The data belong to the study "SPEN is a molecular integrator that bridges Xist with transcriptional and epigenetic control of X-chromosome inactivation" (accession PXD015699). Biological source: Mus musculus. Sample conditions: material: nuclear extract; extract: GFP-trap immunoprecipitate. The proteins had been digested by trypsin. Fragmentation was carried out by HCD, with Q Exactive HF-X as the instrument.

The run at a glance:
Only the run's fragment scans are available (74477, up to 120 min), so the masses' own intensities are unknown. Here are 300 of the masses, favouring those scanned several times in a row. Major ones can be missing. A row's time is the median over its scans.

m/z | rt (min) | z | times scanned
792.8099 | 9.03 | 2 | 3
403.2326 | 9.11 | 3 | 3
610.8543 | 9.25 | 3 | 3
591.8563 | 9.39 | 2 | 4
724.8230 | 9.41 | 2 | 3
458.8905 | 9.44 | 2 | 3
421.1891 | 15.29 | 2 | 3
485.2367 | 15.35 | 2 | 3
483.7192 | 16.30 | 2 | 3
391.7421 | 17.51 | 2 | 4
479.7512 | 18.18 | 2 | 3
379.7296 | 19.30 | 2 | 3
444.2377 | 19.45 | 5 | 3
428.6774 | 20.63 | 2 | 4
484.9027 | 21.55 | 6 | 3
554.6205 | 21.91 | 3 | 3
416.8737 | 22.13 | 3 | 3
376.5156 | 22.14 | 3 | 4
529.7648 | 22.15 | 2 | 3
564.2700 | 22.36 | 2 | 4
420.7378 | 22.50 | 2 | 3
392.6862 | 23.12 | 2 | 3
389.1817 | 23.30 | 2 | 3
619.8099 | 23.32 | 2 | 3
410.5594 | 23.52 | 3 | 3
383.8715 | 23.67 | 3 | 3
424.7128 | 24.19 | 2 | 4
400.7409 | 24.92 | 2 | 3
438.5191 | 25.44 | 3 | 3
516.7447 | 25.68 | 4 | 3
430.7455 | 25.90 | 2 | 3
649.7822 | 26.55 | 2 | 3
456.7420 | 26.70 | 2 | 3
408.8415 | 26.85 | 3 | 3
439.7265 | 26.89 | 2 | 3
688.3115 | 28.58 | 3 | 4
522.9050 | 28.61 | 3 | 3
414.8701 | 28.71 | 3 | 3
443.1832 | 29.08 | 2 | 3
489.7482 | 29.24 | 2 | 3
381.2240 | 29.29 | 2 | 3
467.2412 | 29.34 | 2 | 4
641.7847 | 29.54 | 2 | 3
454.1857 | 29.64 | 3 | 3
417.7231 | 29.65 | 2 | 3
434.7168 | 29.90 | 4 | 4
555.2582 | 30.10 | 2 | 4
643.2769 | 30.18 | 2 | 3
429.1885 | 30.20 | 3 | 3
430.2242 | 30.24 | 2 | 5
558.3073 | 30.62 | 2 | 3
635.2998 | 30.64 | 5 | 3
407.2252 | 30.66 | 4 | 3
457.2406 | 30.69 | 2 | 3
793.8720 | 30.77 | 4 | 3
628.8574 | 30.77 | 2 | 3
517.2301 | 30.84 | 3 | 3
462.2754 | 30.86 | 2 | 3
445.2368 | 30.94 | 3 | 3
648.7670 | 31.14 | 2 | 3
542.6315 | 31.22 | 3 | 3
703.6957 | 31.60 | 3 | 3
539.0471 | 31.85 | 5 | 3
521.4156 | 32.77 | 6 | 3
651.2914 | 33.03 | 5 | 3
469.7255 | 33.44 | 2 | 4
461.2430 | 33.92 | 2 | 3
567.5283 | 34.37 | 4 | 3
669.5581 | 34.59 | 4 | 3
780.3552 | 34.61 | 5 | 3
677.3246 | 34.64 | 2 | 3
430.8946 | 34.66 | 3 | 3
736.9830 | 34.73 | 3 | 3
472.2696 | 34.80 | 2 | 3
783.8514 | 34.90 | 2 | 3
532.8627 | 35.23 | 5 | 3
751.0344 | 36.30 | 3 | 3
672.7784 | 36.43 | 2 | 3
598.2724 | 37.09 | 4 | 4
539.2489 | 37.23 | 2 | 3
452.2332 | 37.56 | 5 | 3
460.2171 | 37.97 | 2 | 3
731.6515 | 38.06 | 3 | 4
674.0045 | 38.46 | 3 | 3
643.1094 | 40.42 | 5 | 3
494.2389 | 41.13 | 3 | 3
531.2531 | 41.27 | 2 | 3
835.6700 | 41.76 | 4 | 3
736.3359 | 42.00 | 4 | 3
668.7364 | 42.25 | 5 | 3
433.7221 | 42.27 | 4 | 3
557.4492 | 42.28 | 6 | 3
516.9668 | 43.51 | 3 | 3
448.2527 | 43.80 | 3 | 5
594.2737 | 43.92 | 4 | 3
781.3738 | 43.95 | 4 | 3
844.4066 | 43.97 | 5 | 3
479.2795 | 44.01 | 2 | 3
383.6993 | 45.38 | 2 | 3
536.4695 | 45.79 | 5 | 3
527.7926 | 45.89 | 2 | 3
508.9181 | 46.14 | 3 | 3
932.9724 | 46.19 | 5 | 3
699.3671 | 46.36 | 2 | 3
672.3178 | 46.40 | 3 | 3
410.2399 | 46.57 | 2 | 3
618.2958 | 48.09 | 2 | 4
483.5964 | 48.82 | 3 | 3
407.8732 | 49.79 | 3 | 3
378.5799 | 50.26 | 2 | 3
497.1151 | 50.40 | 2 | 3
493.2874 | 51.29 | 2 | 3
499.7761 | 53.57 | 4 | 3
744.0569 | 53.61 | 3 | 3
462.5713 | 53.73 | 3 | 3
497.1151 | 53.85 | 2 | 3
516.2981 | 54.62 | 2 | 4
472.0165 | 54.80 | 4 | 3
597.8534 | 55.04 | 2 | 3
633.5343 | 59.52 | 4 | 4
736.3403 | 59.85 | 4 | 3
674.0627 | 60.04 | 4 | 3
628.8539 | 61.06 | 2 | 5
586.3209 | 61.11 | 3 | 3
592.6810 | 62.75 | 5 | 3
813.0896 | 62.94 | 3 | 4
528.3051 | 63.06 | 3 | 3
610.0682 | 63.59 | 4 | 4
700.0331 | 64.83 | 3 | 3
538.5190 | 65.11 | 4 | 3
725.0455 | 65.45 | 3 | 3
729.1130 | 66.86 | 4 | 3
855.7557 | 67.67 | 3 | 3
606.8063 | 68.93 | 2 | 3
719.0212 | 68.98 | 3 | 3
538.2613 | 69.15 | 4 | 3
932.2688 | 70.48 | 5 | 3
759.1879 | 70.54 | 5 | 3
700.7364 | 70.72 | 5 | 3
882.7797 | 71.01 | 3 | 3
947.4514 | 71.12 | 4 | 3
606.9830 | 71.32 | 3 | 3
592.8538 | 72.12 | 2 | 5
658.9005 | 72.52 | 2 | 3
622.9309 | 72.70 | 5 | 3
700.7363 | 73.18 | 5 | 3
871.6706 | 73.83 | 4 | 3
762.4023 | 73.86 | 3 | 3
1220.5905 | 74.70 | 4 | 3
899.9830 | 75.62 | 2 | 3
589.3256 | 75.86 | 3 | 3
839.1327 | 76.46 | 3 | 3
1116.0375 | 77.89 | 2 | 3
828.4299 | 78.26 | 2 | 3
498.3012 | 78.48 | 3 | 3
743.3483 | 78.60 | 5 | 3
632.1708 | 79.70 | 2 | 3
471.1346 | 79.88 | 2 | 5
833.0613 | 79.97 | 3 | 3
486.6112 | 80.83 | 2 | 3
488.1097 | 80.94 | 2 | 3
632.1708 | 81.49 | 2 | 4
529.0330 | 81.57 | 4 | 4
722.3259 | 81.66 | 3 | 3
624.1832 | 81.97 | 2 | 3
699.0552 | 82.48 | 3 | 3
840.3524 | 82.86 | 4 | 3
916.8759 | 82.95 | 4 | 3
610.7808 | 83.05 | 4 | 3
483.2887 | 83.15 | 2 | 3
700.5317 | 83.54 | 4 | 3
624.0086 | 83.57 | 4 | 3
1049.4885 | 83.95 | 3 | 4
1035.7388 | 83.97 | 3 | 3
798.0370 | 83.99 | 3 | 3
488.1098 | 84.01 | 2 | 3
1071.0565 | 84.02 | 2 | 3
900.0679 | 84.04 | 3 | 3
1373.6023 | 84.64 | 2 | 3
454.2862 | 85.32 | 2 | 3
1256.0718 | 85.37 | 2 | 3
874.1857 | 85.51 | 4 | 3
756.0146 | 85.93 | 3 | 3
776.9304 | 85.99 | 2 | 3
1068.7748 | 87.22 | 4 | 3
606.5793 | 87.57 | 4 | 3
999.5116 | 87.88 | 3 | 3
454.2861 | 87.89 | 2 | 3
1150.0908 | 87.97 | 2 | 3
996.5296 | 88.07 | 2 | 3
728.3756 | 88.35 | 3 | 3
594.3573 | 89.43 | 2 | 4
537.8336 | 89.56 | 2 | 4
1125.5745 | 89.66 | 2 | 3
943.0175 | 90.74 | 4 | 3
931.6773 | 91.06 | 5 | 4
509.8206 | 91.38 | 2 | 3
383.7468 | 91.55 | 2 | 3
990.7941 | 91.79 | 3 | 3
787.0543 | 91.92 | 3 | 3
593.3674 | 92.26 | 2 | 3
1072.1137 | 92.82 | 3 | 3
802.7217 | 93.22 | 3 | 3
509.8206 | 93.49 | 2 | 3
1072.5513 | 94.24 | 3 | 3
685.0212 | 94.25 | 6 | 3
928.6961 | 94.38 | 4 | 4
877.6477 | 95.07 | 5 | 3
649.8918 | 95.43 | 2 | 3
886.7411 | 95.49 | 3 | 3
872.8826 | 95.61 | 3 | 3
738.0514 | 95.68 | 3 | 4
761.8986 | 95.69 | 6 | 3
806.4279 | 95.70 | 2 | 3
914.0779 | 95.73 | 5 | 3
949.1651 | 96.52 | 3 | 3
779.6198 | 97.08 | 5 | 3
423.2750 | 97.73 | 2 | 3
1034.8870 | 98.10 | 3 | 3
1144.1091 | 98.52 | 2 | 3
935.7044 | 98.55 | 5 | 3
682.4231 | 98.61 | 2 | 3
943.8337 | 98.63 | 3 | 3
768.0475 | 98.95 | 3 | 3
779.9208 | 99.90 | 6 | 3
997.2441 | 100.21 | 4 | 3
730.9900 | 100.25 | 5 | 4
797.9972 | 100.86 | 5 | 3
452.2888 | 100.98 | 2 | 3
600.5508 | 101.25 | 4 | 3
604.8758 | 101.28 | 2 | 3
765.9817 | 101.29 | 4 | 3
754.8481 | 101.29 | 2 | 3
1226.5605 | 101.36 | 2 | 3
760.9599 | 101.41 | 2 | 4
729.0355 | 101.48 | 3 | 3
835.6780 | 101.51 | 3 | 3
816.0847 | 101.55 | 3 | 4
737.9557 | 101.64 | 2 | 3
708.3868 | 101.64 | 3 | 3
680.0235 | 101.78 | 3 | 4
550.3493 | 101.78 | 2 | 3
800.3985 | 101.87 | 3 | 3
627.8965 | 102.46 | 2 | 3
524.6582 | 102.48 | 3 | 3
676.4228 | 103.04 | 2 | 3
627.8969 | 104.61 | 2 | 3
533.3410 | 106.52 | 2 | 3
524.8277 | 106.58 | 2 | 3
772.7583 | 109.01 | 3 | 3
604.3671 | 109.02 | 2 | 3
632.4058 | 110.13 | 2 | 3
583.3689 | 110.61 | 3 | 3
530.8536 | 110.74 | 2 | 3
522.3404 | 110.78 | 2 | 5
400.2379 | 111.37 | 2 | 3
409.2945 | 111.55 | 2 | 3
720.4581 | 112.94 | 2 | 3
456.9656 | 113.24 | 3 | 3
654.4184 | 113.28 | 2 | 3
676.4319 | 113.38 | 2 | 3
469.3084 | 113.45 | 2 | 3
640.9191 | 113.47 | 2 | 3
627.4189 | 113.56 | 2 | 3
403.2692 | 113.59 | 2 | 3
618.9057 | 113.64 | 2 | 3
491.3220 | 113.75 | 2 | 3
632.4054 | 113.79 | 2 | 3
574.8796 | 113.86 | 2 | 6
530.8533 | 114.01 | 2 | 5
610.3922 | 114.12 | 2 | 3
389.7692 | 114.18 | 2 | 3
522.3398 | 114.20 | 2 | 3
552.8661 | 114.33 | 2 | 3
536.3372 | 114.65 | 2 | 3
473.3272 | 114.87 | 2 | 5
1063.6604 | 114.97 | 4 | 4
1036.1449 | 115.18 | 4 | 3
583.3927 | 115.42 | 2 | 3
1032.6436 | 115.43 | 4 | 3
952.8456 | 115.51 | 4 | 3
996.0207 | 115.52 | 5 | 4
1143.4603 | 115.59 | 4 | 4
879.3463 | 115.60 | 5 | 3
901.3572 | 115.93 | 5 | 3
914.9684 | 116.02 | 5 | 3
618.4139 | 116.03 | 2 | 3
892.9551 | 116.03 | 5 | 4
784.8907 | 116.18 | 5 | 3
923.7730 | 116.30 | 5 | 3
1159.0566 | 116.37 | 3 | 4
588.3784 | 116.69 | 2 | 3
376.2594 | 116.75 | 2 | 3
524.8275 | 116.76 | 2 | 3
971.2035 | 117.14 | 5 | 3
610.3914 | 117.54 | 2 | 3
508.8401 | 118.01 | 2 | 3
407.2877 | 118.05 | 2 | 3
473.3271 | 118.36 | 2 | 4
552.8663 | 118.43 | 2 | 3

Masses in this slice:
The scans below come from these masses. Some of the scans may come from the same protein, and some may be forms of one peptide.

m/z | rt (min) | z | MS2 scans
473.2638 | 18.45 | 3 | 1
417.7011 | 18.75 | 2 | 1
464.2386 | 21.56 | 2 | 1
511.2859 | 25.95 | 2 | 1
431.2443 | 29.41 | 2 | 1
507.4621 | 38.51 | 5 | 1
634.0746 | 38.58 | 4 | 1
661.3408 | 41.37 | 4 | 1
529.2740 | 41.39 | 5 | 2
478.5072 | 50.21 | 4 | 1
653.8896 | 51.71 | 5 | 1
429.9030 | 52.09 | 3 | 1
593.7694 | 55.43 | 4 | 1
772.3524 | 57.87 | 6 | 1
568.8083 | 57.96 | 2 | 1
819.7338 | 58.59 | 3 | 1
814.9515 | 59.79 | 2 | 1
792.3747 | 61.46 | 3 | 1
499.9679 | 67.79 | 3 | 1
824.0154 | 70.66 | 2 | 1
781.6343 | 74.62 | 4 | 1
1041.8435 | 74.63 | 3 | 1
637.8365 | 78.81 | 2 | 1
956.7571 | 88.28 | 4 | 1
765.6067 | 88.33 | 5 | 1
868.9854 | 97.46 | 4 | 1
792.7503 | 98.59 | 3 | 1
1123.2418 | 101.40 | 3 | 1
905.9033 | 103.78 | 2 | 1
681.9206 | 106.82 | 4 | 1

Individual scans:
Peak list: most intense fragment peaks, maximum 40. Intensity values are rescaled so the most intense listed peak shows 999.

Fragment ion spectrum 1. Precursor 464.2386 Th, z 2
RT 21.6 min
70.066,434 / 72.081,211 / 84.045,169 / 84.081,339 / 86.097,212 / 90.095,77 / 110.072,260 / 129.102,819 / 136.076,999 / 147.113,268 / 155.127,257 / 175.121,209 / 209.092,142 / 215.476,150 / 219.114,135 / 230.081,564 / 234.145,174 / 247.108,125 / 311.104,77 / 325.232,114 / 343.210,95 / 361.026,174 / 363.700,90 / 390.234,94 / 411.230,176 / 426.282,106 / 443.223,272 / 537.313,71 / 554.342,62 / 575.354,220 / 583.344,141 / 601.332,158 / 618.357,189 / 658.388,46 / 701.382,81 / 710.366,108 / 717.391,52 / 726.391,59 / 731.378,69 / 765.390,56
Fragment matches:
| m/z | ion |
|---|---|
| 70.066 | immonium P |
| 84.045 | immonium E-H2O |
| 86.097 | immonium L/I |
| 155.127 | y_1 |
| 209.092 | b_2-H2O |
| 325.232 | y_3 |
| 426.282 | y_4 |
| 537.313 | y_5-NH3 |
| 554.342 | y_5 |
| 701.382 | y_6 |
Proposed sequence: EPM[Oxidation]QTGIK[Label:13C(6)15N(2)] (0.80) or EPM[Oxidation]QTGLK[Label:13C(6)15N(2)] (0.15)
The I/L forms fit the peaks equally well.
Source protein: ATP synthase F(1) complex subunit alpha, mitochondrial (Atp5f1a, Q03265)

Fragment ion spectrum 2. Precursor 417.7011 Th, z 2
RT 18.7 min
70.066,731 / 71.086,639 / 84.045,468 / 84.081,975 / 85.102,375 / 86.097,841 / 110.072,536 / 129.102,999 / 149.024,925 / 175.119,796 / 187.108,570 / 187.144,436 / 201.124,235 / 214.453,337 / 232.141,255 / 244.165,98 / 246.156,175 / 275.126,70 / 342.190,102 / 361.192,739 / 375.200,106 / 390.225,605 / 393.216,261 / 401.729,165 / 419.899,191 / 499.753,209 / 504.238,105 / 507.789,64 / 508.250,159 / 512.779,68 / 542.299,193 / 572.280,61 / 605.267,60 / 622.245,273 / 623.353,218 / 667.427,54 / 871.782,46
Fragment matches: none made
Proposed sequence: unknown

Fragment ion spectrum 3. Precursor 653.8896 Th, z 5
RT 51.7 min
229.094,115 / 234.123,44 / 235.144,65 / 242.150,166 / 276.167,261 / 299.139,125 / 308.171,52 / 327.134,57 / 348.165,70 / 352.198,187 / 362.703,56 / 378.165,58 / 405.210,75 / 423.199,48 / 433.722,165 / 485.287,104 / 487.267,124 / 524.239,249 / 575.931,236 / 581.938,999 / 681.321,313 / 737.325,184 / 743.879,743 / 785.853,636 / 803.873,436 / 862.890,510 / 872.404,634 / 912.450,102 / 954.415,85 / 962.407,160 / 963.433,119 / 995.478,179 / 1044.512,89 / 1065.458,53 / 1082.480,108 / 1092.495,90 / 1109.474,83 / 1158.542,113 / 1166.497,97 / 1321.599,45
Fragment matches:
| m/z | ion |
|---|---|
| 229.094 | b_3 |
| 524.239 | y_16^3 |
| 737.325 | y_15^2 |
| 785.853 | y_16^2 |
| 862.890 | y_18^2 |
| 1109.474 | b_12 |
| 1166.497 | b_13 |
Proposed sequence: GGNFGFGDSRGGGGNFGPGPGSNFRGGSDGYGSGR (0.60)
Source protein: Heterogeneous nuclear ribonucleoproteins A2/B1 (Hnrnpa2b1, O88569), if the peptide is right

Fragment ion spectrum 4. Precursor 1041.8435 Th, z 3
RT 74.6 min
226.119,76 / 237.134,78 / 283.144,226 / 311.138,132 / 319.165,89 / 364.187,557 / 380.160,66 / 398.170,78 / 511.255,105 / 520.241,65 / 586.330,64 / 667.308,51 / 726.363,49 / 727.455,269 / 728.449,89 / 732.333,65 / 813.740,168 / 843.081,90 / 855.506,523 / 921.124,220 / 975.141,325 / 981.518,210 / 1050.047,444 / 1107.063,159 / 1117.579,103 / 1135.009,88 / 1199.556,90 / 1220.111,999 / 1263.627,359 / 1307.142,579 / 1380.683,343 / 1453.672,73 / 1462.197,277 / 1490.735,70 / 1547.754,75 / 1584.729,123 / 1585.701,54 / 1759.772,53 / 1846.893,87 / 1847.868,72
Fragment matches:
| m/z | ion |
|---|---|
| 226.119 | internal QP |
| 283.144 | internal YF-CO |
| 311.138 | internal YF |
| 364.187 | b_3 |
| 380.160 | internal YFS-H2O |
| 398.170 | internal YFS |
| 511.255 | b_4 |
| 667.308 | b_6-H2O |
| 727.455 | y_7 |
| 732.333 | b_13^2 |
| 855.506 | y_8 |
| 975.141 | y_26^3 |
| 1107.063 | y_20^2 |
| 1135.009 | b_20^2 |
| 1220.111 | y_22^2 |
| 1263.627 | y_23^2 |
| 1307.142 | y_24^2 |
| 1380.683 | y_25^2 |
| 1453.672 | y_26-NH3^2 |
| 1462.197 | y_26^2 |
Proposed sequence: SIYFSSPEDHSGRLGPEFFDQPAVTLAR (0.90)
Source protein: DNA-3-methyladenine glycosylase (Mpg, Q04841)

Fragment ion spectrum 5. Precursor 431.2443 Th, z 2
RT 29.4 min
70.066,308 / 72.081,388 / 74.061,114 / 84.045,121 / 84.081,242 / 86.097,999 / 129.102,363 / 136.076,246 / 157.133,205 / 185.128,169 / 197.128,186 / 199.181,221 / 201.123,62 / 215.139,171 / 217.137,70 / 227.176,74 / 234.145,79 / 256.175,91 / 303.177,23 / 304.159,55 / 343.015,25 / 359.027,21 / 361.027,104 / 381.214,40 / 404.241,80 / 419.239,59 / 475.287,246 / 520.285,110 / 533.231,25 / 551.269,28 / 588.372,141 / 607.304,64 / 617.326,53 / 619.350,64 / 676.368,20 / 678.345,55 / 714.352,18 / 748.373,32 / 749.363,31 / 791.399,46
Fragment matches:
| m/z | ion |
|---|---|
| 72.081 | immonium V |
| 74.061 | immonium T |
| 84.045 | immonium E-H2O |
| 86.097 | immonium L/I |
| 136.076 | immonium Y |
| 215.139 | a_2 |
| 256.175 | y_2 |
| 419.239 | y_3 |
| 520.285 | y_4 |
| 619.350 | y_5 |
Proposed sequence: EIVTYTK[Label:13C(6)15N(2)] (0.60)
Source protein: Cytoplasmic dynein 1 intermediate chain 2 (Dync1i2, O88487), if the peptide is right

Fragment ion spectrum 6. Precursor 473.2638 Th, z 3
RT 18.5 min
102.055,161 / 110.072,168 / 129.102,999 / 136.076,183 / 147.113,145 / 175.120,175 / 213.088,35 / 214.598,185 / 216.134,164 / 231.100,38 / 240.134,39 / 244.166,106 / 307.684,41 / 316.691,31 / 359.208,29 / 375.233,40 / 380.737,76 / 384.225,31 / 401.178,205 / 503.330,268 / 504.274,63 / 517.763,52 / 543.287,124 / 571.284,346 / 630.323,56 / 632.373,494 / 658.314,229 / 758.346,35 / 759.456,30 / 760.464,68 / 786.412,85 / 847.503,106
Fragment matches:
| m/z | ion |
|---|---|
| 102.055 | immonium E |
| 129.102 | y_1-H2O |
| 147.113 | y_1 |
| 216.134 | internal SK |
| 307.684 | y_5-H2O^2 |
| 316.691 | y_5^2 |
| 380.737 | y_6^2 |
| 401.178 | b_3 |
| 503.330 | y_4 |
| 543.287 | a_5 |
| 571.284 | b_5 |
| 630.323 | a_6 |
| 632.373 | y_5 |
| 658.314 | b_6 |
| 760.464 | y_6 |
| 786.412 | b_7 |
| 847.503 | y_7 |
Proposed sequence: REDAVSKEVTRK (0.99)
Source protein: Translocon-associated protein subunit gamma (Ssr3, Q9DCF9)

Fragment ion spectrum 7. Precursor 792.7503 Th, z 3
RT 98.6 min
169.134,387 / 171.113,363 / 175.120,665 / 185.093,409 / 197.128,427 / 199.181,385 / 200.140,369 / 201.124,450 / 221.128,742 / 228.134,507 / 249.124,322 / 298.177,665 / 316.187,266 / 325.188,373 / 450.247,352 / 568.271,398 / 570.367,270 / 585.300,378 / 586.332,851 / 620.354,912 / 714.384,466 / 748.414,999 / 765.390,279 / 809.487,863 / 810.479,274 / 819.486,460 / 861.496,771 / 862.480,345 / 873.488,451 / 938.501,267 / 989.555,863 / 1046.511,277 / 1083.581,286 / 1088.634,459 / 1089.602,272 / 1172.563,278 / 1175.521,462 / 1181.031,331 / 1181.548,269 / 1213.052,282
Fragment matches:
| m/z | ion |
|---|---|
| 175.120 | y_1 |
| 450.247 | y_3 |
| 568.271 | b_6-NH3 |
| 585.300 | b_6 |
| 620.354 | y_5 |
| 748.414 | y_6 |
| 861.496 | y_7 |
| 989.555 | y_8 |
| 1088.634 | y_9 |
| 1175.521 | b_11 |
Proposed sequence: QASANIFQDAELVQIQGLFQR (0.90)
Source protein: Arginine vasopressin-induced protein 1 (Avpi1, Q9D7H4)

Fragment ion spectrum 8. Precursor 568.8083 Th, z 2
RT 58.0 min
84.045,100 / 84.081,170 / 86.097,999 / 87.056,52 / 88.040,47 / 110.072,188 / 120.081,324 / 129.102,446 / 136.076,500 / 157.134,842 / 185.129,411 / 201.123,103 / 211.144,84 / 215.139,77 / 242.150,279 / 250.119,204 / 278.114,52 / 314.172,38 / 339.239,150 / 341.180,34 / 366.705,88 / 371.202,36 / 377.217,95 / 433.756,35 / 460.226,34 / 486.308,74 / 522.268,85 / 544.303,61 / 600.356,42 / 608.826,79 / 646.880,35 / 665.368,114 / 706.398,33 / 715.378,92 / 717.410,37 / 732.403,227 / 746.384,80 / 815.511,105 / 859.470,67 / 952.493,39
Fragment matches:
| m/z | ion |
|---|---|
| 84.081 | immonium K-NH3 |
| 86.097 | immonium L/I |
| 87.056 | immonium N |
| 120.081 | immonium F |
| 136.076 | immonium Y |
| 157.134 | a_2 |
| 185.129 | b_2 |
| 211.144 | internal PL |
| 242.150 | b_3 |
| 339.239 | internal PLK |
| 366.705 | y_6^2 |
| 486.308 | internal PLKF |
| 522.268 | y_4 |
| 715.378 | y_6-NH3 |
| 732.403 | y_6 |
| 952.493 | y_8 |
Proposed sequence: AIGYPLKFNN (0.90)
Source protein: Myb/SANT-like DNA-binding domain-containing protein 2 (Msantd2, Q6NZR2)

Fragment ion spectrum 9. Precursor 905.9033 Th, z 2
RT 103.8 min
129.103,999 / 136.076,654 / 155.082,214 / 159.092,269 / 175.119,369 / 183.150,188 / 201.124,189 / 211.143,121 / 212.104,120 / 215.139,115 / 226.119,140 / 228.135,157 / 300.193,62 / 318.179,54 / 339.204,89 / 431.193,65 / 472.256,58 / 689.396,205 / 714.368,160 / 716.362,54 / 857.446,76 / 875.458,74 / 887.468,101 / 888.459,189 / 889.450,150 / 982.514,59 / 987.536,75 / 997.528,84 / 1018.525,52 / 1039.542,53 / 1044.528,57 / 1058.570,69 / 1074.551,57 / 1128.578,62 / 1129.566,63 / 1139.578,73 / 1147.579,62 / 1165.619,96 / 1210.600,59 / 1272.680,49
Fragment matches: none made
Proposed sequence: not identified

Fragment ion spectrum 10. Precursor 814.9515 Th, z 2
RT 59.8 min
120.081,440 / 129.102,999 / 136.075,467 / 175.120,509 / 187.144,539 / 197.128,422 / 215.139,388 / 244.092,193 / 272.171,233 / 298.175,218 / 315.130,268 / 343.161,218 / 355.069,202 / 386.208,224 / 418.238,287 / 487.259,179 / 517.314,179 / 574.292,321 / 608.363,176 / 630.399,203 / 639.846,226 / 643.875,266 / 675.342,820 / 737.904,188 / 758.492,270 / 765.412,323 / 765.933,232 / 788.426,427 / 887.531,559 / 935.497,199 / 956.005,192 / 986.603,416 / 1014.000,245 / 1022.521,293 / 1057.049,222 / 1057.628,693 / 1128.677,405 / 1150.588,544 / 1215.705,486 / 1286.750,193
Fragment matches:
| m/z | ion |
|---|---|
| 129.102 | a_2 |
| 175.120 | y_1 |
| 244.092 | internal GGE |
| 315.130 | internal GGEA |
| 343.161 | b_4 |
| 418.238 | y_4 |
| 517.314 | y_5 |
| 608.363 | y_12^2 |
| 630.399 | y_6 |
| 643.875 | y_13^2 |
| 758.492 | y_7 |
| 765.412 | y_16^2 |
| 887.531 | y_8 |
| 986.603 | y_9 |
| 1057.628 | y_10 |
| 1128.677 | y_11 |
| 1215.705 | y_12 |
| 1286.750 | y_13 |
Proposed sequence: VGGEASAAVEKLVSGVR (0.99)
Source protein: CDKN2AIP N-terminal-like protein (Cdkn2aipnl, Q9D211)

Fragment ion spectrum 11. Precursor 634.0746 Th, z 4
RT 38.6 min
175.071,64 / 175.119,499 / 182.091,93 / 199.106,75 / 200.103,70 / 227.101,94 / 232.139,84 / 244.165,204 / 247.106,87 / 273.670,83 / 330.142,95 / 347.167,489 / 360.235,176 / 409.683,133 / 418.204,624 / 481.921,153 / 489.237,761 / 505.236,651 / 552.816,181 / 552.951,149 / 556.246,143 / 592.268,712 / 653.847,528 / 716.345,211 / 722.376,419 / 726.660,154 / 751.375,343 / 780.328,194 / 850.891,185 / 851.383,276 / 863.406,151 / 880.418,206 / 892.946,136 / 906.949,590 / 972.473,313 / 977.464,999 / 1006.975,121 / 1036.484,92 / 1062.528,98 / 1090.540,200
Fragment matches:
| m/z | ion |
|---|---|
| 175.119 | y_1 |
| 481.921 | y_12^3 |
| 489.237 | b_9^2 |
| 552.816 | y_9^2 |
| 653.847 | y_11^2 |
| 716.345 | b_7 |
| 722.376 | y_12^2 |
| 863.406 | b_8 |
| 977.464 | b_9 |
| 1090.540 | b_10 |
Proposed sequence: RGPQGYGFNLHSDKSRPGQYIR (0.90)
Source protein: Na(+)/H(+) exchange regulatory cofactor NHE-RF2 (Nherf2, Q9JHL1)

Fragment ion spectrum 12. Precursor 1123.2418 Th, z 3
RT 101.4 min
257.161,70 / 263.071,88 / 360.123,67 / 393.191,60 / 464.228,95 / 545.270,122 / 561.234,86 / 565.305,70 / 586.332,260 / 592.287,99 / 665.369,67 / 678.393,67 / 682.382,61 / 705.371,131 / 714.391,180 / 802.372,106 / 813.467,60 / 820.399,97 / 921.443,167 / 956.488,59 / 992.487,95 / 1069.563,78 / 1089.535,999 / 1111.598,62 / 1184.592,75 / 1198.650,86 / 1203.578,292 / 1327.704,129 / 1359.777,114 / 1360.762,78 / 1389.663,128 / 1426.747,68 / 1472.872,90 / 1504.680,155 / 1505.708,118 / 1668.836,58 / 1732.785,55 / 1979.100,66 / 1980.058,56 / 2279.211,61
Fragment matches:
| m/z | ion |
|---|---|
| 393.191 | y_3 |
| 464.228 | y_4 |
| 545.270 | y_10^2 |
| 592.287 | y_5 |
| 665.369 | b_8-NH3 |
| 682.382 | b_8 |
| 705.371 | y_6 |
| 820.399 | y_7 |
| 921.443 | y_8 |
| 992.487 | y_9 |
| 1089.535 | y_10 |
| 1203.578 | y_11 |
| 1359.777 | b_15 |
| 1389.663 | y_12 |
| 1472.872 | b_16 |
| 1504.680 | y_13 |
| 1732.785 | y_15 |
| 2279.211 | b_22 |
Proposed sequence: AGGVGLNLIGGSHLILYDIDWNPATDIQAMSR (0.90)
Source protein: DNA repair and recombination protein RAD54B (Rad54b, Q6PFE3)

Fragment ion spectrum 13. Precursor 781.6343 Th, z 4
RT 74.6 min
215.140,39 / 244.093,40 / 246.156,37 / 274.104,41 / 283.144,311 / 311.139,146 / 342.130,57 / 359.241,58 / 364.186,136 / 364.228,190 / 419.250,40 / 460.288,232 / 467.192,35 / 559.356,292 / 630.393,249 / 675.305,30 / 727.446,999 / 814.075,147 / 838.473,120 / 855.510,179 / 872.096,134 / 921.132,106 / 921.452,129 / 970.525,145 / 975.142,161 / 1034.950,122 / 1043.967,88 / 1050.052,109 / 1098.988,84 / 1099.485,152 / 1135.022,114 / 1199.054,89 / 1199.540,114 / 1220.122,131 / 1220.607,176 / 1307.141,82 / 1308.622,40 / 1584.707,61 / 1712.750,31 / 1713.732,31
Same neutral mass as scan 4, in a different charge state and at about the same time. Recurring here: scan 4's b_3, b_20^2, y_7, y_8, y_22^2, y_24^2 and y_26^3.
Fragment matches:
| m/z | ion |
|---|---|
| 215.140 | internal TL |
| 244.093 | internal DQ |
| 246.156 | y_2 |
| 283.144 | internal YF-CO |
| 311.139 | internal YF |
| 342.130 | internal PED |
| 359.241 | y_3 |
| 364.186 | b_3 |
| 364.228 | y_7^2 |
| 419.250 | y_8-H2O^2 |
| 460.288 | y_4 |
| 559.356 | y_5 |
| 630.393 | y_6 |
| 727.446 | y_7 |
| 838.473 | y_8-NH3 |
| 855.510 | y_8 |
| 970.525 | y_9 |
| 975.142 | y_26^3 |
| 1135.022 | b_20^2 |
| 1199.054 | b_21^2 |
| 1220.122 | y_22^2 |
| 1307.141 | y_24^2 |
Proposed sequence: SIYFSSPEDHSGRLGPEFFDQPAVTLAR (0.90)
Source protein: DNA-3-methyladenine glycosylase (Mpg, Q04841)

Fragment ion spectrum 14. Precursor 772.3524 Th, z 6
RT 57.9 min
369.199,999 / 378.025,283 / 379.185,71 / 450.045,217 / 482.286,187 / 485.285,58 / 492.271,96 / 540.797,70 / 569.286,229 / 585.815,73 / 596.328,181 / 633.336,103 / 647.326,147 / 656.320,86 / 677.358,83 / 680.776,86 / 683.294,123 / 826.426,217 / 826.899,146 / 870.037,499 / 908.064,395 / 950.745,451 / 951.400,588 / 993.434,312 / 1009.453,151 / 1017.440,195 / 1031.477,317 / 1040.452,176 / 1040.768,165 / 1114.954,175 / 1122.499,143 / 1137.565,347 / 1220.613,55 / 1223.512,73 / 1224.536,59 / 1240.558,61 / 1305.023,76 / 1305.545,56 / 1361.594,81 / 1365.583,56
Fragment matches:
| m/z | ion |
|---|---|
| 369.199 | y_3 |
| 482.286 | y_4 |
| 569.286 | y_10^2 |
| 596.328 | y_5 |
| 633.336 | y_11^2 |
| 826.426 | y_15^2 |
| 870.037 | b_21^3 |
| 950.745 | b_23^3 |
| 993.434 | b_24^3 |
| 1114.954 | b_18^2 |
| 1137.565 | y_10 |
| 1220.613 | y_22-H2O^2 |
| 1223.512 | b_10 |
Proposed sequence: FNEDRDFQGNHFDQYEEGHLEIEQASLDKPIESDNIGHR (0.90)
Source protein: G patch domain-containing protein 8 (Gpatch8, A2A6A1)

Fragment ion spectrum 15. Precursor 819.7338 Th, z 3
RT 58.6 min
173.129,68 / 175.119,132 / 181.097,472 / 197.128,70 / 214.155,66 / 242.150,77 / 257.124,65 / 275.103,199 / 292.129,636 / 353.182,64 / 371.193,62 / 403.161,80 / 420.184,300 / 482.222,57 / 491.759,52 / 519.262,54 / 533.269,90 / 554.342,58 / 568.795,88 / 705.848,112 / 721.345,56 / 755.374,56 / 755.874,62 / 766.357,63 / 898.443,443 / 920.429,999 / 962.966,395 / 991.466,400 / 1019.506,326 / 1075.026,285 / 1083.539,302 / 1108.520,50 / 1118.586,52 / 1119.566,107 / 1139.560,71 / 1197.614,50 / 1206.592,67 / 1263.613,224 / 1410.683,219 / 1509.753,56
Fragment matches:
| m/z | ion |
|---|---|
| 175.119 | y_1 |
| 214.155 | internal QL-CO |
| 242.150 | internal QL |
| 257.124 | internal QQ |
| 275.103 | b_2-NH3 |
| 292.129 | b_2 |
| 353.182 | internal QLE-H2O |
| 371.193 | internal QLE |
| 403.161 | b_3-NH3 |
| 420.184 | b_3 |
| 533.269 | b_4 |
| 705.848 | y_13^2 |
| 755.374 | y_14^2 |
| 755.874 | y_14^2 M+1 |
| 766.357 | y_6 |
| 898.443 | y_18^2 |
| 920.429 | y_8 |
| 962.966 | y_19^2 |
| 991.466 | y_9 |
| 1019.506 | y_20^2 |
| 1075.026 | y_21-NH3^2 |
| 1083.539 | y_21^2 |
| 1119.566 | y_10 |
| 1206.592 | y_11 |
| 1263.613 | y_12 |
| 1410.683 | y_13 |
| 1509.753 | y_14 |
Proposed sequence: YQQLEGAGTVFGSKAPGPAMYER (0.99)
Source protein: Myb/SANT-like DNA-binding domain-containing protein 2 (Msantd2, Q6NZR2)

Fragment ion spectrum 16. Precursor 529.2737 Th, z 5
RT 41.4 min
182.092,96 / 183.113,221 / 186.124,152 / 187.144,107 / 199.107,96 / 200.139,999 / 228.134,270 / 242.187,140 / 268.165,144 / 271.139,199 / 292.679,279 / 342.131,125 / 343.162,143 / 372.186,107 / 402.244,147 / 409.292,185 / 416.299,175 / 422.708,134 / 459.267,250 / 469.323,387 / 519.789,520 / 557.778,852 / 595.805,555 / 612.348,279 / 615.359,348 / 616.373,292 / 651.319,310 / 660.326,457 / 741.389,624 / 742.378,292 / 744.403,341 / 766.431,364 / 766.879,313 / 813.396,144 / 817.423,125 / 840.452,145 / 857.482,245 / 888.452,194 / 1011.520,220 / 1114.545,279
Fragment matches:
| m/z | ion |
|---|---|
| 271.139 | internal VNG |
| 343.162 | internal EVN |
| 402.244 | y_3 |
| 595.805 | y_10^2 |
| 612.348 | b_6 |
| 651.319 | y_11-H2O^2 |
| 660.326 | y_11^2 |
| 741.389 | b_7 |
| 766.431 | y_6 |
| 766.879 | y_13^2 |
| 840.452 | b_8 |
| 1011.520 | b_10 |
Proposed sequence: AGDRLVEVNGVNVEGETHHQVVQR (0.90)
Source protein: Na(+)/H(+) exchange regulatory cofactor NHE-RF2 (Nherf2, Q9JHL1)
Further peaks fit a co-eluting peptide: QAIEGVGNLR [z=2] - y_4 459.267, y_6 615.359, y_7 744.403, y_8 857.482

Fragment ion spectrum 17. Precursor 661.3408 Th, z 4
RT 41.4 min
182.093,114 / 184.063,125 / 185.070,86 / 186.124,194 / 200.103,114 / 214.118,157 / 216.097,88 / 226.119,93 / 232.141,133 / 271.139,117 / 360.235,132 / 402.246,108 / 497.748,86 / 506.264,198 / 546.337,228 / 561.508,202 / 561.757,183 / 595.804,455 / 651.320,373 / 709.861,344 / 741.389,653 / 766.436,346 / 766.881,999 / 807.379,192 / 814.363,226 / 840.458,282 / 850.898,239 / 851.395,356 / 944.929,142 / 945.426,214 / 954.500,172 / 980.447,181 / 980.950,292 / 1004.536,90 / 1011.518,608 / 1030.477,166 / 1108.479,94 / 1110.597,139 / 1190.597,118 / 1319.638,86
Same neutral mass as scan 16, at another charge and at about the same time. Recurring here: scan 16's b_7, b_8, b_10, y_3, y_6, y_10^2 and y_13^2.
Fragment matches:
| m/z | ion |
|---|---|
| 186.124 | internal VN-CO |
| 214.118 | internal VN |
| 216.097 | a_3 |
| 271.139 | internal VNG |
| 402.246 | y_3 |
| 497.748 | b_10-NH3^2 |
| 506.264 | b_10^2 |
| 595.804 | y_10^2 |
| 651.320 | y_11-H2O^2 |
| 709.861 | y_12^2 |
| 741.389 | b_7 |
| 766.436 | y_6 |
| 766.881 | y_13^2 |
| 840.458 | b_8 |
| 954.500 | b_9 |
| 1004.536 | y_8 |
| 1011.518 | b_10 |
| 1110.597 | b_11 |
| 1190.597 | y_10 |
| 1319.638 | y_11 |
Proposed sequence: AGDRLVEVNGVNVEGETHHQVVQR (0.90)
Source protein: Na(+)/H(+) exchange regulatory cofactor NHE-RF2 (Nherf2, Q9JHL1)

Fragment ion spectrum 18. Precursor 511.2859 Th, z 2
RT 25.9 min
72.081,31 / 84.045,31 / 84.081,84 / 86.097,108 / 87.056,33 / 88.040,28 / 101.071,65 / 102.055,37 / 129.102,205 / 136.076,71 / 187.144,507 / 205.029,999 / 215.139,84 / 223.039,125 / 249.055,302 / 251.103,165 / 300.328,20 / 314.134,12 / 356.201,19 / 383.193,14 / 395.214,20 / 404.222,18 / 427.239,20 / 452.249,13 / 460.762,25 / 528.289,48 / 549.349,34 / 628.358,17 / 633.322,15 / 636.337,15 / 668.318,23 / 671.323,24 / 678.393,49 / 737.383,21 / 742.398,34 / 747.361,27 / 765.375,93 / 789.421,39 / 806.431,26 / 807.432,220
Fragment matches:
| m/z | ion |
|---|---|
| 84.045 | immonium E-H2O |
| 86.097 | immonium L/I |
| 88.040 | immonium D |
| 102.055 | immonium E |
| 187.144 | a_2 |
| 215.139 | b_2 |
| 395.214 | y_6-H2O^2 |
| 404.222 | y_6^2 |
| 452.249 | y_7-NH3^2 |
| 460.762 | y_7^2 |
| 549.349 | y_4 |
| 678.393 | y_5 |
| 789.421 | y_6-H2O |
| 807.432 | y_6 |
Proposed sequence: TIEELR[Label:13C(6)15N(4)]DK[Label:13C(6)15N(2)] (0.99)

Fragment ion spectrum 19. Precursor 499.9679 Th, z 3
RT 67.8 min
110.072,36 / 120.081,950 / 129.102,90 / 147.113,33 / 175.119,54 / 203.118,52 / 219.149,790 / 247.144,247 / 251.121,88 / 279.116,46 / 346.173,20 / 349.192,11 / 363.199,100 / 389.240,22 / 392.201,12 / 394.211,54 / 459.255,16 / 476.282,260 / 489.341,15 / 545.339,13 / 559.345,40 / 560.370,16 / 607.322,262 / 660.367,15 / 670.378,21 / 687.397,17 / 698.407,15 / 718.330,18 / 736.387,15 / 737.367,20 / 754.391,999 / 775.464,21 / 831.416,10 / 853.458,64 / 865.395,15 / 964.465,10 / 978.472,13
Fragment matches:
| m/z | ion |
|---|---|
| 129.102 | y_1-H2O |
| 147.113 | y_1 |
| 389.240 | y_3 |
| 559.345 | y_5 |
| 670.378 | y_6-NH3 |
| 687.397 | y_6 |
| 698.407 | b_6 |
Proposed sequence: LKDLVELQGILEK (0.90)
Source protein: Fanconi anemia group D2 protein homolog (Fancd2, Q80V62)

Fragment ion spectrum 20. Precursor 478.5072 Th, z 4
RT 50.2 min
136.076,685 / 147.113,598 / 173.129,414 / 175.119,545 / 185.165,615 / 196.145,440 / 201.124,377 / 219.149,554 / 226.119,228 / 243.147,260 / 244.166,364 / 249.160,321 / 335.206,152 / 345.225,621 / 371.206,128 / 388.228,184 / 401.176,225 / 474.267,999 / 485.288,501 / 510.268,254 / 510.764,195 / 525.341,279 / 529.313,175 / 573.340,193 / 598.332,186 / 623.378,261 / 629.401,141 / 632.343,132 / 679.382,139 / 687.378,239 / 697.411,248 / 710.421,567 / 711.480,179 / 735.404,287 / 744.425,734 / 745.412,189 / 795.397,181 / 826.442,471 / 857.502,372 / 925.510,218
Fragment matches:
| m/z | ion |
|---|---|
| 175.119 | y_1 |
| 345.225 | y_3 |
| 474.267 | y_4 |
| 573.340 | y_5 |
| 687.378 | y_6 |
| 826.442 | b_7 |
| 925.510 | b_8 |
Proposed sequence: AQDRLIEVNGQNVEGLR (0.99)
Source protein: Na(+)/H(+) exchange regulatory cofactor NHE-RF2 (Nherf2, Q9JHL1)

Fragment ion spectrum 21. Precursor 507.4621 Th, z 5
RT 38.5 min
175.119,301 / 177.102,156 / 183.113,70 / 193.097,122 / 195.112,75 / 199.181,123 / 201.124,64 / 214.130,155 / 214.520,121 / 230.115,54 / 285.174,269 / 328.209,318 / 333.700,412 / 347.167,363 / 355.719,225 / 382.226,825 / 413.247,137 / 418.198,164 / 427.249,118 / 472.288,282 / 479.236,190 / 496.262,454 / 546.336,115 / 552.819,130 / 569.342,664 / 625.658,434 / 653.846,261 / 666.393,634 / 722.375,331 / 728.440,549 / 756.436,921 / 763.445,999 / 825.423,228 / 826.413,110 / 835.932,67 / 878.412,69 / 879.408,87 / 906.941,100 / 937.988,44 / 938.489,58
Same neutral mass as scan 11, at another charge and at about the same time. The peaks in common include that scan's y_1, y_9^2, y_11^2 and y_12^2.
Fragment matches:
| m/z | ion |
|---|---|
| 175.119 | y_1 |
| 214.130 | b_2 |
| 479.236 | b_5-NH3 |
| 496.262 | b_5 |
| 552.819 | y_9^2 |
| 625.658 | y_16^3 |
| 653.846 | y_11^2 |
| 722.375 | y_12^2 |
| 835.932 | y_14^2 |
| 937.988 | y_16^2 |
| 938.489 | y_16^2 M+1 |
Proposed sequence: RGPQGYGFNLHSDKSRPGQYIR (0.90)
Source protein: Na(+)/H(+) exchange regulatory cofactor NHE-RF2 (Nherf2, Q9JHL1)

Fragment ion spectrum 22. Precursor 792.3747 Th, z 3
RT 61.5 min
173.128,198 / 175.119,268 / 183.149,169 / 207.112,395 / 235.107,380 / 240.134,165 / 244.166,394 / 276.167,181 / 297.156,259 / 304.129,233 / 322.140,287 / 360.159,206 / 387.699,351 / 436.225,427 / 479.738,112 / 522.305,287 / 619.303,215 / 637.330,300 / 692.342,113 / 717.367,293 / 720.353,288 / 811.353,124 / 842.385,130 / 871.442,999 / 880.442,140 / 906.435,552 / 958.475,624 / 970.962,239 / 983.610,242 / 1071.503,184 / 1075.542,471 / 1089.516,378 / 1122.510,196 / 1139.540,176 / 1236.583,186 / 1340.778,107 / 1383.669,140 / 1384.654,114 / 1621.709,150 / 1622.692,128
Fragment matches:
| m/z | ion |
|---|---|
| 175.119 | y_1 |
| 207.112 | a_2 |
| 235.107 | b_2 |
| 276.167 | y_2 |
| 304.129 | b_3-H2O |
| 322.140 | b_3 |
| 387.699 | y_6^2 |
| 436.225 | y_7^2 |
| 479.738 | y_8^2 |
| 522.305 | y_4 |
| 637.330 | y_5 |
| 842.385 | y_14^2 |
| 871.442 | y_7 |
| 906.435 | y_15^2 |
| 958.475 | y_8 |
| 970.962 | y_16^2 |
| 1071.503 | y_9-H2O |
| 1089.516 | y_9 |
| 1122.510 | b_10-NH3 |
| 1139.540 | b_10 |
| 1236.583 | y_10 |
Proposed sequence: YASIEKNGEFFMSPHDFVTR (0.99)
Source protein: Electrogenic aspartate/glutamate antiporter SLC25A13, mitochondrial (Slc25a13, Q9QXX4)

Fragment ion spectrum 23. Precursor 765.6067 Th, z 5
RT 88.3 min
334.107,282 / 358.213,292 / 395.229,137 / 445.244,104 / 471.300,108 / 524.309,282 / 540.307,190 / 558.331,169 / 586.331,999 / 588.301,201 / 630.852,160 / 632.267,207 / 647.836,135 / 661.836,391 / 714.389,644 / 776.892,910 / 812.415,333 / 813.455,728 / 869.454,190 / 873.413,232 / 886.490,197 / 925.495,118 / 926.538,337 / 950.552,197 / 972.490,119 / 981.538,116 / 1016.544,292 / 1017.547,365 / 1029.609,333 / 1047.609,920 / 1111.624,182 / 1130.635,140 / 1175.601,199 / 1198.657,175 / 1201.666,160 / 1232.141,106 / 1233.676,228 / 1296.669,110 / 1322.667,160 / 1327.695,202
Fragment matches:
| m/z | ion |
|---|---|
| 395.229 | y_3 |
| 524.309 | y_9^2 |
| 540.307 | internal PSELL |
| 588.301 | b_12^2 |
| 661.836 | b_13^2 |
| 714.389 | y_32^5 |
| 950.552 | y_8 |
| 1029.609 | y_9-H2O |
| 1047.609 | y_9 |
| 1175.601 | b_12 |
| 1232.141 | b_24^2 |
| 1233.676 | y_10 |
| 1322.667 | b_13 |
Proposed sequence: AGQGPKHPTGPFFPVLSKDESTALQWPSELLIFTK (0.60)
Source protein: G patch domain-containing protein 8 (Gpatch8, A2A6A1), if the peptide is right

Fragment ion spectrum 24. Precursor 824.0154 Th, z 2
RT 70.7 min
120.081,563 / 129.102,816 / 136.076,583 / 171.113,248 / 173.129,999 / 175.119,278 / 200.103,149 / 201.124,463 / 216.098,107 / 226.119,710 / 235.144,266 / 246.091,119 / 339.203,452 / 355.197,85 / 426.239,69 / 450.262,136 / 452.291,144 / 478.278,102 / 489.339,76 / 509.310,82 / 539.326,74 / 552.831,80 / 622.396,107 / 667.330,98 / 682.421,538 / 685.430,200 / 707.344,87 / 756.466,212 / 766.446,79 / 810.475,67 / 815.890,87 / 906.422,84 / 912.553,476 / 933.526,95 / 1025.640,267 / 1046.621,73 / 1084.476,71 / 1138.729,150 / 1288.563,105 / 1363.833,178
Fragment matches:
| m/z | ion |
|---|---|
| 129.102 | y_1-H2O |
| 171.113 | b_2 |
| 339.203 | internal LPQ |
| 355.197 | internal PEK |
| 426.239 | internal APEK |
| 452.291 | internal LLPQ |
| 509.310 | b_5 |
| 622.396 | b_6 |
| 682.421 | y_13^2 |
| 685.430 | y_6 |
| 756.466 | y_7 |
| 912.553 | y_9 |
| 1025.640 | y_10 |
| 1138.729 | y_11 |
| 1363.833 | y_13 |
Proposed sequence: GLLPQLLGVAPEKAIK (0.65) or GLIPQLIGVAPEKAIK (0.25)
The I/L forms fit the peaks equally well.
Source protein: Electrogenic aspartate/glutamate antiporter SLC25A13, mitochondrial (Slc25a13, Q9QXX4) (or a close relative)

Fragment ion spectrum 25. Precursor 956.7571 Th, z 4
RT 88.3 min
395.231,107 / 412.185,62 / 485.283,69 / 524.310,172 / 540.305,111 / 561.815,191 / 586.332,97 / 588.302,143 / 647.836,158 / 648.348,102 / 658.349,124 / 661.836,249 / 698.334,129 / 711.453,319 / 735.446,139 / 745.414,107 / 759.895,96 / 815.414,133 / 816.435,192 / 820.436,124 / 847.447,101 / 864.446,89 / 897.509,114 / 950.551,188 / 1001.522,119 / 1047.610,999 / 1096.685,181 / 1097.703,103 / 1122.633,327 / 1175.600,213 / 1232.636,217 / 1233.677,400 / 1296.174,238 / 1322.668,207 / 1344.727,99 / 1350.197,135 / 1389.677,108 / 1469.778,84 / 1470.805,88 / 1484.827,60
Fragment matches:
| m/z | ion |
|---|---|
| 395.231 | y_3 |
| 524.310 | y_9^2 |
| 540.305 | internal PSELL |
| 588.302 | b_12^2 |
| 658.349 | b_7-H2O |
| 661.836 | b_13^2 |
| 759.895 | b_15^2 |
| 816.435 | b_16^2 |
| 864.446 | b_25^3 |
| 950.551 | y_8 |
| 1047.610 | y_9 |
| 1175.600 | b_12 |
| 1232.636 | y_33^3 |
| 1233.677 | y_10 |
| 1296.174 | b_25^2 |
| 1322.668 | b_13 |
| 1344.727 | y_11-NH3 |
Proposed sequence: AGQGPKHPTGPFFPVLSKDESTALQWPSELLIFTK (0.90)
Source protein: G patch domain-containing protein 8 (Gpatch8, A2A6A1)

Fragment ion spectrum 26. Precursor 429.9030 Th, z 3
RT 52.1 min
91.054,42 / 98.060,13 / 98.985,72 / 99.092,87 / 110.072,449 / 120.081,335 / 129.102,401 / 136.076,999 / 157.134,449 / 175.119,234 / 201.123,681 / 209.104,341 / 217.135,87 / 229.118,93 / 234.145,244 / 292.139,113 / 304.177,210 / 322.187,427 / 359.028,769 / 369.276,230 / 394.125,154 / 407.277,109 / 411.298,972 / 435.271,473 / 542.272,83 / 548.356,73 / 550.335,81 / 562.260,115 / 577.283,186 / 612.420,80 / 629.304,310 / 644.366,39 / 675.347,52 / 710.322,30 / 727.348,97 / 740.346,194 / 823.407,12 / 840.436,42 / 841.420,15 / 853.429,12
Fragment matches:
| m/z | ion |
|---|---|
| 110.072 | immonium H |
| 129.102 | y_1-H2O |
| 136.076 | immonium Y |
| 209.104 | b_2 |
| 234.145 | y_2 |
| 304.177 | b_3-H2O |
| 322.187 | b_3 |
| 394.125 | internal YDD |
| 407.277 | a_4 |
| 411.298 | internal ALII |
| 435.271 | b_4 |
| 548.356 | b_5 |
| 577.283 | y_5 |
| 740.346 | y_6 |
| 853.429 | y_7 |
Proposed sequence: HALIIYDDLSK (0.99)
Source protein: ATP synthase F(1) complex subunit alpha, mitochondrial (Atp5f1a, Q03265)

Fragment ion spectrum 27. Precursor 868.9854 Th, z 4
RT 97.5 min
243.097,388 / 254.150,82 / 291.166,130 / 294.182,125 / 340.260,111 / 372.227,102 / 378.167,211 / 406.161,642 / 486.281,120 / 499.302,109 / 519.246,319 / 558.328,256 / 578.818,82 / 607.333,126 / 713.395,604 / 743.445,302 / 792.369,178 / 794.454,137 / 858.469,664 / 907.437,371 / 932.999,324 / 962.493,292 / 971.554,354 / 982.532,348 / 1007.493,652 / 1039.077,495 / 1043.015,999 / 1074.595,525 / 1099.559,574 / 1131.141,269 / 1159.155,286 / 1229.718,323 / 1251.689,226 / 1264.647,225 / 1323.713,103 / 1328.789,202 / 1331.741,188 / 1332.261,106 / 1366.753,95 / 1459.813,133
Fragment matches:
| m/z | ion |
|---|---|
| 254.150 | internal PVG |
| 291.166 | y_3 |
| 372.227 | y_8^2 |
| 486.281 | y_10^2 |
| 499.302 | b_5 |
| 558.328 | y_6 |
| 578.818 | y_12^2 |
| 607.333 | y_13^2 |
| 713.395 | b_7 |
| 743.445 | y_8 |
| 794.454 | b_8-H2O |
| 858.469 | y_9 |
| 971.554 | y_10 |
| 1131.141 | y_23-H2O^2 |
| 1159.155 | b_23^2 |
| 1251.689 | b_25^2 |
| 1323.713 | b_13 |
Proposed sequence: RTGAIVDVPVGEELLGRVVDALGNAIDGKGPIGSK (0.90)
Source protein: ATP synthase F(1) complex subunit alpha, mitochondrial (Atp5f1a, Q03265)

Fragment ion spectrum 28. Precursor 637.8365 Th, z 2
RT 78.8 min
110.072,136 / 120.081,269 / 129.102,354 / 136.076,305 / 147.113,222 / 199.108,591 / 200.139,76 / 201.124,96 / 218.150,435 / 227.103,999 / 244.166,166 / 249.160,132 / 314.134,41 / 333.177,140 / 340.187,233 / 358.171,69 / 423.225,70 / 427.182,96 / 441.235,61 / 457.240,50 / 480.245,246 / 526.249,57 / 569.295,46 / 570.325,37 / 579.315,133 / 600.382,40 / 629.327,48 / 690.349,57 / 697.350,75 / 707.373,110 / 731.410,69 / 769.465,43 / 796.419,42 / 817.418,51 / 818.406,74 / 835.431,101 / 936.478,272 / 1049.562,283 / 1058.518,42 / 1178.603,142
Fragment matches:
| m/z | ion |
|---|---|
| 129.102 | y_1-H2O |
| 147.113 | y_1 |
| 244.166 | y_2 |
| 427.182 | b_4-H2O |
| 526.249 | b_5-H2O |
| 600.382 | y_6 |
| 629.327 | p-NH3^2 |
| 731.410 | y_7 |
Proposed sequence: [Acetyl]-ATETVMGSVLPK (0.90)
Source protein: Zinc finger and SCAN domain containing 22 (Zscan22, Q8BGS5)

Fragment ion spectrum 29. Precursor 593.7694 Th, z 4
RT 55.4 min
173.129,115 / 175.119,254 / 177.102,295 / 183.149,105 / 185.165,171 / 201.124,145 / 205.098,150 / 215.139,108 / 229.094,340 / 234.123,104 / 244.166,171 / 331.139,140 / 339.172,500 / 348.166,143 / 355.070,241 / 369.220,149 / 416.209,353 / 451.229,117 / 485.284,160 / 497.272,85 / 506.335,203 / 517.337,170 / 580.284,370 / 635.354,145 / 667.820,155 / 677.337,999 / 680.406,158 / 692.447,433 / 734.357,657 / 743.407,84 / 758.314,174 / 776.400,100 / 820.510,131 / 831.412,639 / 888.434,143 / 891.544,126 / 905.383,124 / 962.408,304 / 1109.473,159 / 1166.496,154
Fragment matches:
| m/z | ion |
|---|---|
| 175.119 | y_1 |
| 177.102 | internal FG-CO |
| 205.098 | internal FG |
| 229.094 | b_3 |
| 339.172 | y_6^2 |
| 416.209 | y_8^2 |
| 580.284 | y_5 |
| 677.337 | y_6 |
| 734.357 | y_7 |
| 831.412 | y_8 |
| 888.434 | y_9 |
| 1109.473 | b_12 |
| 1166.496 | b_13 |
Proposed sequence: GGNFGFGDSRGGGGNFGPGPGSNFR (0.90)
Source protein: Heterogeneous nuclear ribonucleoproteins A2/B1 (Hnrnpa2b1, O88569)

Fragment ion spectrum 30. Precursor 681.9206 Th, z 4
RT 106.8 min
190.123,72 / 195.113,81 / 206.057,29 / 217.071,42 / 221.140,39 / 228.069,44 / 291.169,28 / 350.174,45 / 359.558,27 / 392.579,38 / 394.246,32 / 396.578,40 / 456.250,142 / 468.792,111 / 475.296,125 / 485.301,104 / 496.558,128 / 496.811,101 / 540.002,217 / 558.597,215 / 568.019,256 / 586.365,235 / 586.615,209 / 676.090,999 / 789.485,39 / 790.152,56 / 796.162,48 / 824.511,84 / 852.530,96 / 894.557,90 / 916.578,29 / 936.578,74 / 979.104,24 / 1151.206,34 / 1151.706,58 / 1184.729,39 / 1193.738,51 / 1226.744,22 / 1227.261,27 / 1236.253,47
Fragment matches: none made
Proposed sequence: unassigned

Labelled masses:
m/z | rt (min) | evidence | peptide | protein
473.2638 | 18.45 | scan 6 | REDAVSKEVTRK | Ssr3
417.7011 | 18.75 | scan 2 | not assigned | -
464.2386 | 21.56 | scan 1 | EPM[Oxidation]QTGIK[Label:13C(6)15N(2)] (I or L uncertain) | Atp5f1a
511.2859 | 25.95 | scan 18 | TIEELR[Label:13C(6)15N(4)]DK[Label:13C(6)15N(2)] | -
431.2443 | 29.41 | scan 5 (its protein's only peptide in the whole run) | EIVTYTK[Label:13C(6)15N(2)] (uncertain) | Dync1i2, if the peptide is right (rests on one peptide)
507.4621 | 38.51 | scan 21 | RGPQGYGFNLHSDKSRPGQYIR | Nherf2
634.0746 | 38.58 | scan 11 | RGPQGYGFNLHSDKSRPGQYIR | Nherf2
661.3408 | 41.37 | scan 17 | AGDRLVEVNGVNVEGETHHQVVQR | Nherf2
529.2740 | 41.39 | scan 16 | AGDRLVEVNGVNVEGETHHQVVQR | Nherf2
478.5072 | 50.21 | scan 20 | AQDRLIEVNGQNVEGLR | Nherf2
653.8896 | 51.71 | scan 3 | GGNFGFGDSRGGGGNFGPGPGSNFRGGSDGYGSGR (uncertain) | Hnrnpa2b1, if the peptide is right
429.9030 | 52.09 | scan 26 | HALIIYDDLSK | Atp5f1a
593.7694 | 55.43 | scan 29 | GGNFGFGDSRGGGGNFGPGPGSNFR | Hnrnpa2b1
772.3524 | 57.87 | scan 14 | FNEDRDFQGNHFDQYEEGHLEIEQASLDKPIESDNIGHR | Gpatch8
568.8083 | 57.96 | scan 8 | AIGYPLKFNN | Msantd2
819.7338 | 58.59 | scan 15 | YQQLEGAGTVFGSKAPGPAMYER | Msantd2
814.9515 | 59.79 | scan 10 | VGGEASAAVEKLVSGVR | Cdkn2aipnl
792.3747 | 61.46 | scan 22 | YASIEKNGEFFMSPHDFVTR | Slc25a13
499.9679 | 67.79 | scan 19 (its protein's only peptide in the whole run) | LKDLVELQGILEK | Fancd2 (rests on one peptide)
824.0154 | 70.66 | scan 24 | GLLPQLLGVAPEKAIK (I or L uncertain) | Slc25a13 (or a close relative)
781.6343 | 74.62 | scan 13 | SIYFSSPEDHSGRLGPEFFDQPAVTLAR | Mpg
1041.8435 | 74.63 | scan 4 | SIYFSSPEDHSGRLGPEFFDQPAVTLAR | Mpg
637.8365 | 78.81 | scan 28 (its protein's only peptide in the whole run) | [Acetyl]-ATETVMGSVLPK | Zscan22 (rests on one peptide)
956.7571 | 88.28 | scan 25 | AGQGPKHPTGPFFPVLSKDESTALQWPSELLIFTK | Gpatch8
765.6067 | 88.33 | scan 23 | AGQGPKHPTGPFFPVLSKDESTALQWPSELLIFTK (uncertain) | Gpatch8, if the peptide is right
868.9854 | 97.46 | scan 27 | RTGAIVDVPVGEELLGRVVDALGNAIDGKGPIGSK | Atp5f1a
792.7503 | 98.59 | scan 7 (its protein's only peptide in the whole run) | QASANIFQDAELVQIQGLFQR | Avpi1 (rests on one peptide)
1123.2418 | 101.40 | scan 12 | AGGVGLNLIGGSHLILYDIDWNPATDIQAMSR | Rad54b
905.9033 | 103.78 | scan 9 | not assigned | -
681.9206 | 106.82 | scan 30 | not assigned | -

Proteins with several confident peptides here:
- Scans 1, 26 and 27: 3 peptides of ATP synthase F(1) complex subunit alpha, mitochondrial (Atp5f1a, Q03265). These scans cover residues 133-167, 187-194 and 306-316 of its 553 residues.
- Scans 8 and 15: 2 peptides of Myb/SANT-like DNA-binding domain-containing protein 2 (Msantd2, Q6NZR2). These scans cover residues 126-148 and 550-559 of its 559 residues.
- Scans 11, 16, 17, 20 and 21: 3 peptides of Na(+)/H(+) exchange regulatory cofactor NHE-RF2 (Nherf2, Q9JHL1). These scans cover residues 52-75, 156-177 and 192-208 of its 337 residues.
- Scans 14 and 25: 2 peptides of G patch domain-containing protein 8 (Gpatch8, A2A6A1). These scans cover residues 8-46 and 522-556 of its 1505 residues. Scan 23 may belong here too.
- Scans 22 and 24: 2 peptides of Electrogenic aspartate/glutamate antiporter SLC25A13, mitochondrial (Slc25a13, Q9QXX4). These scans cover residues 24-43 and 394-409 of its 676 residues. 1 of the peptides could also come from a close relative.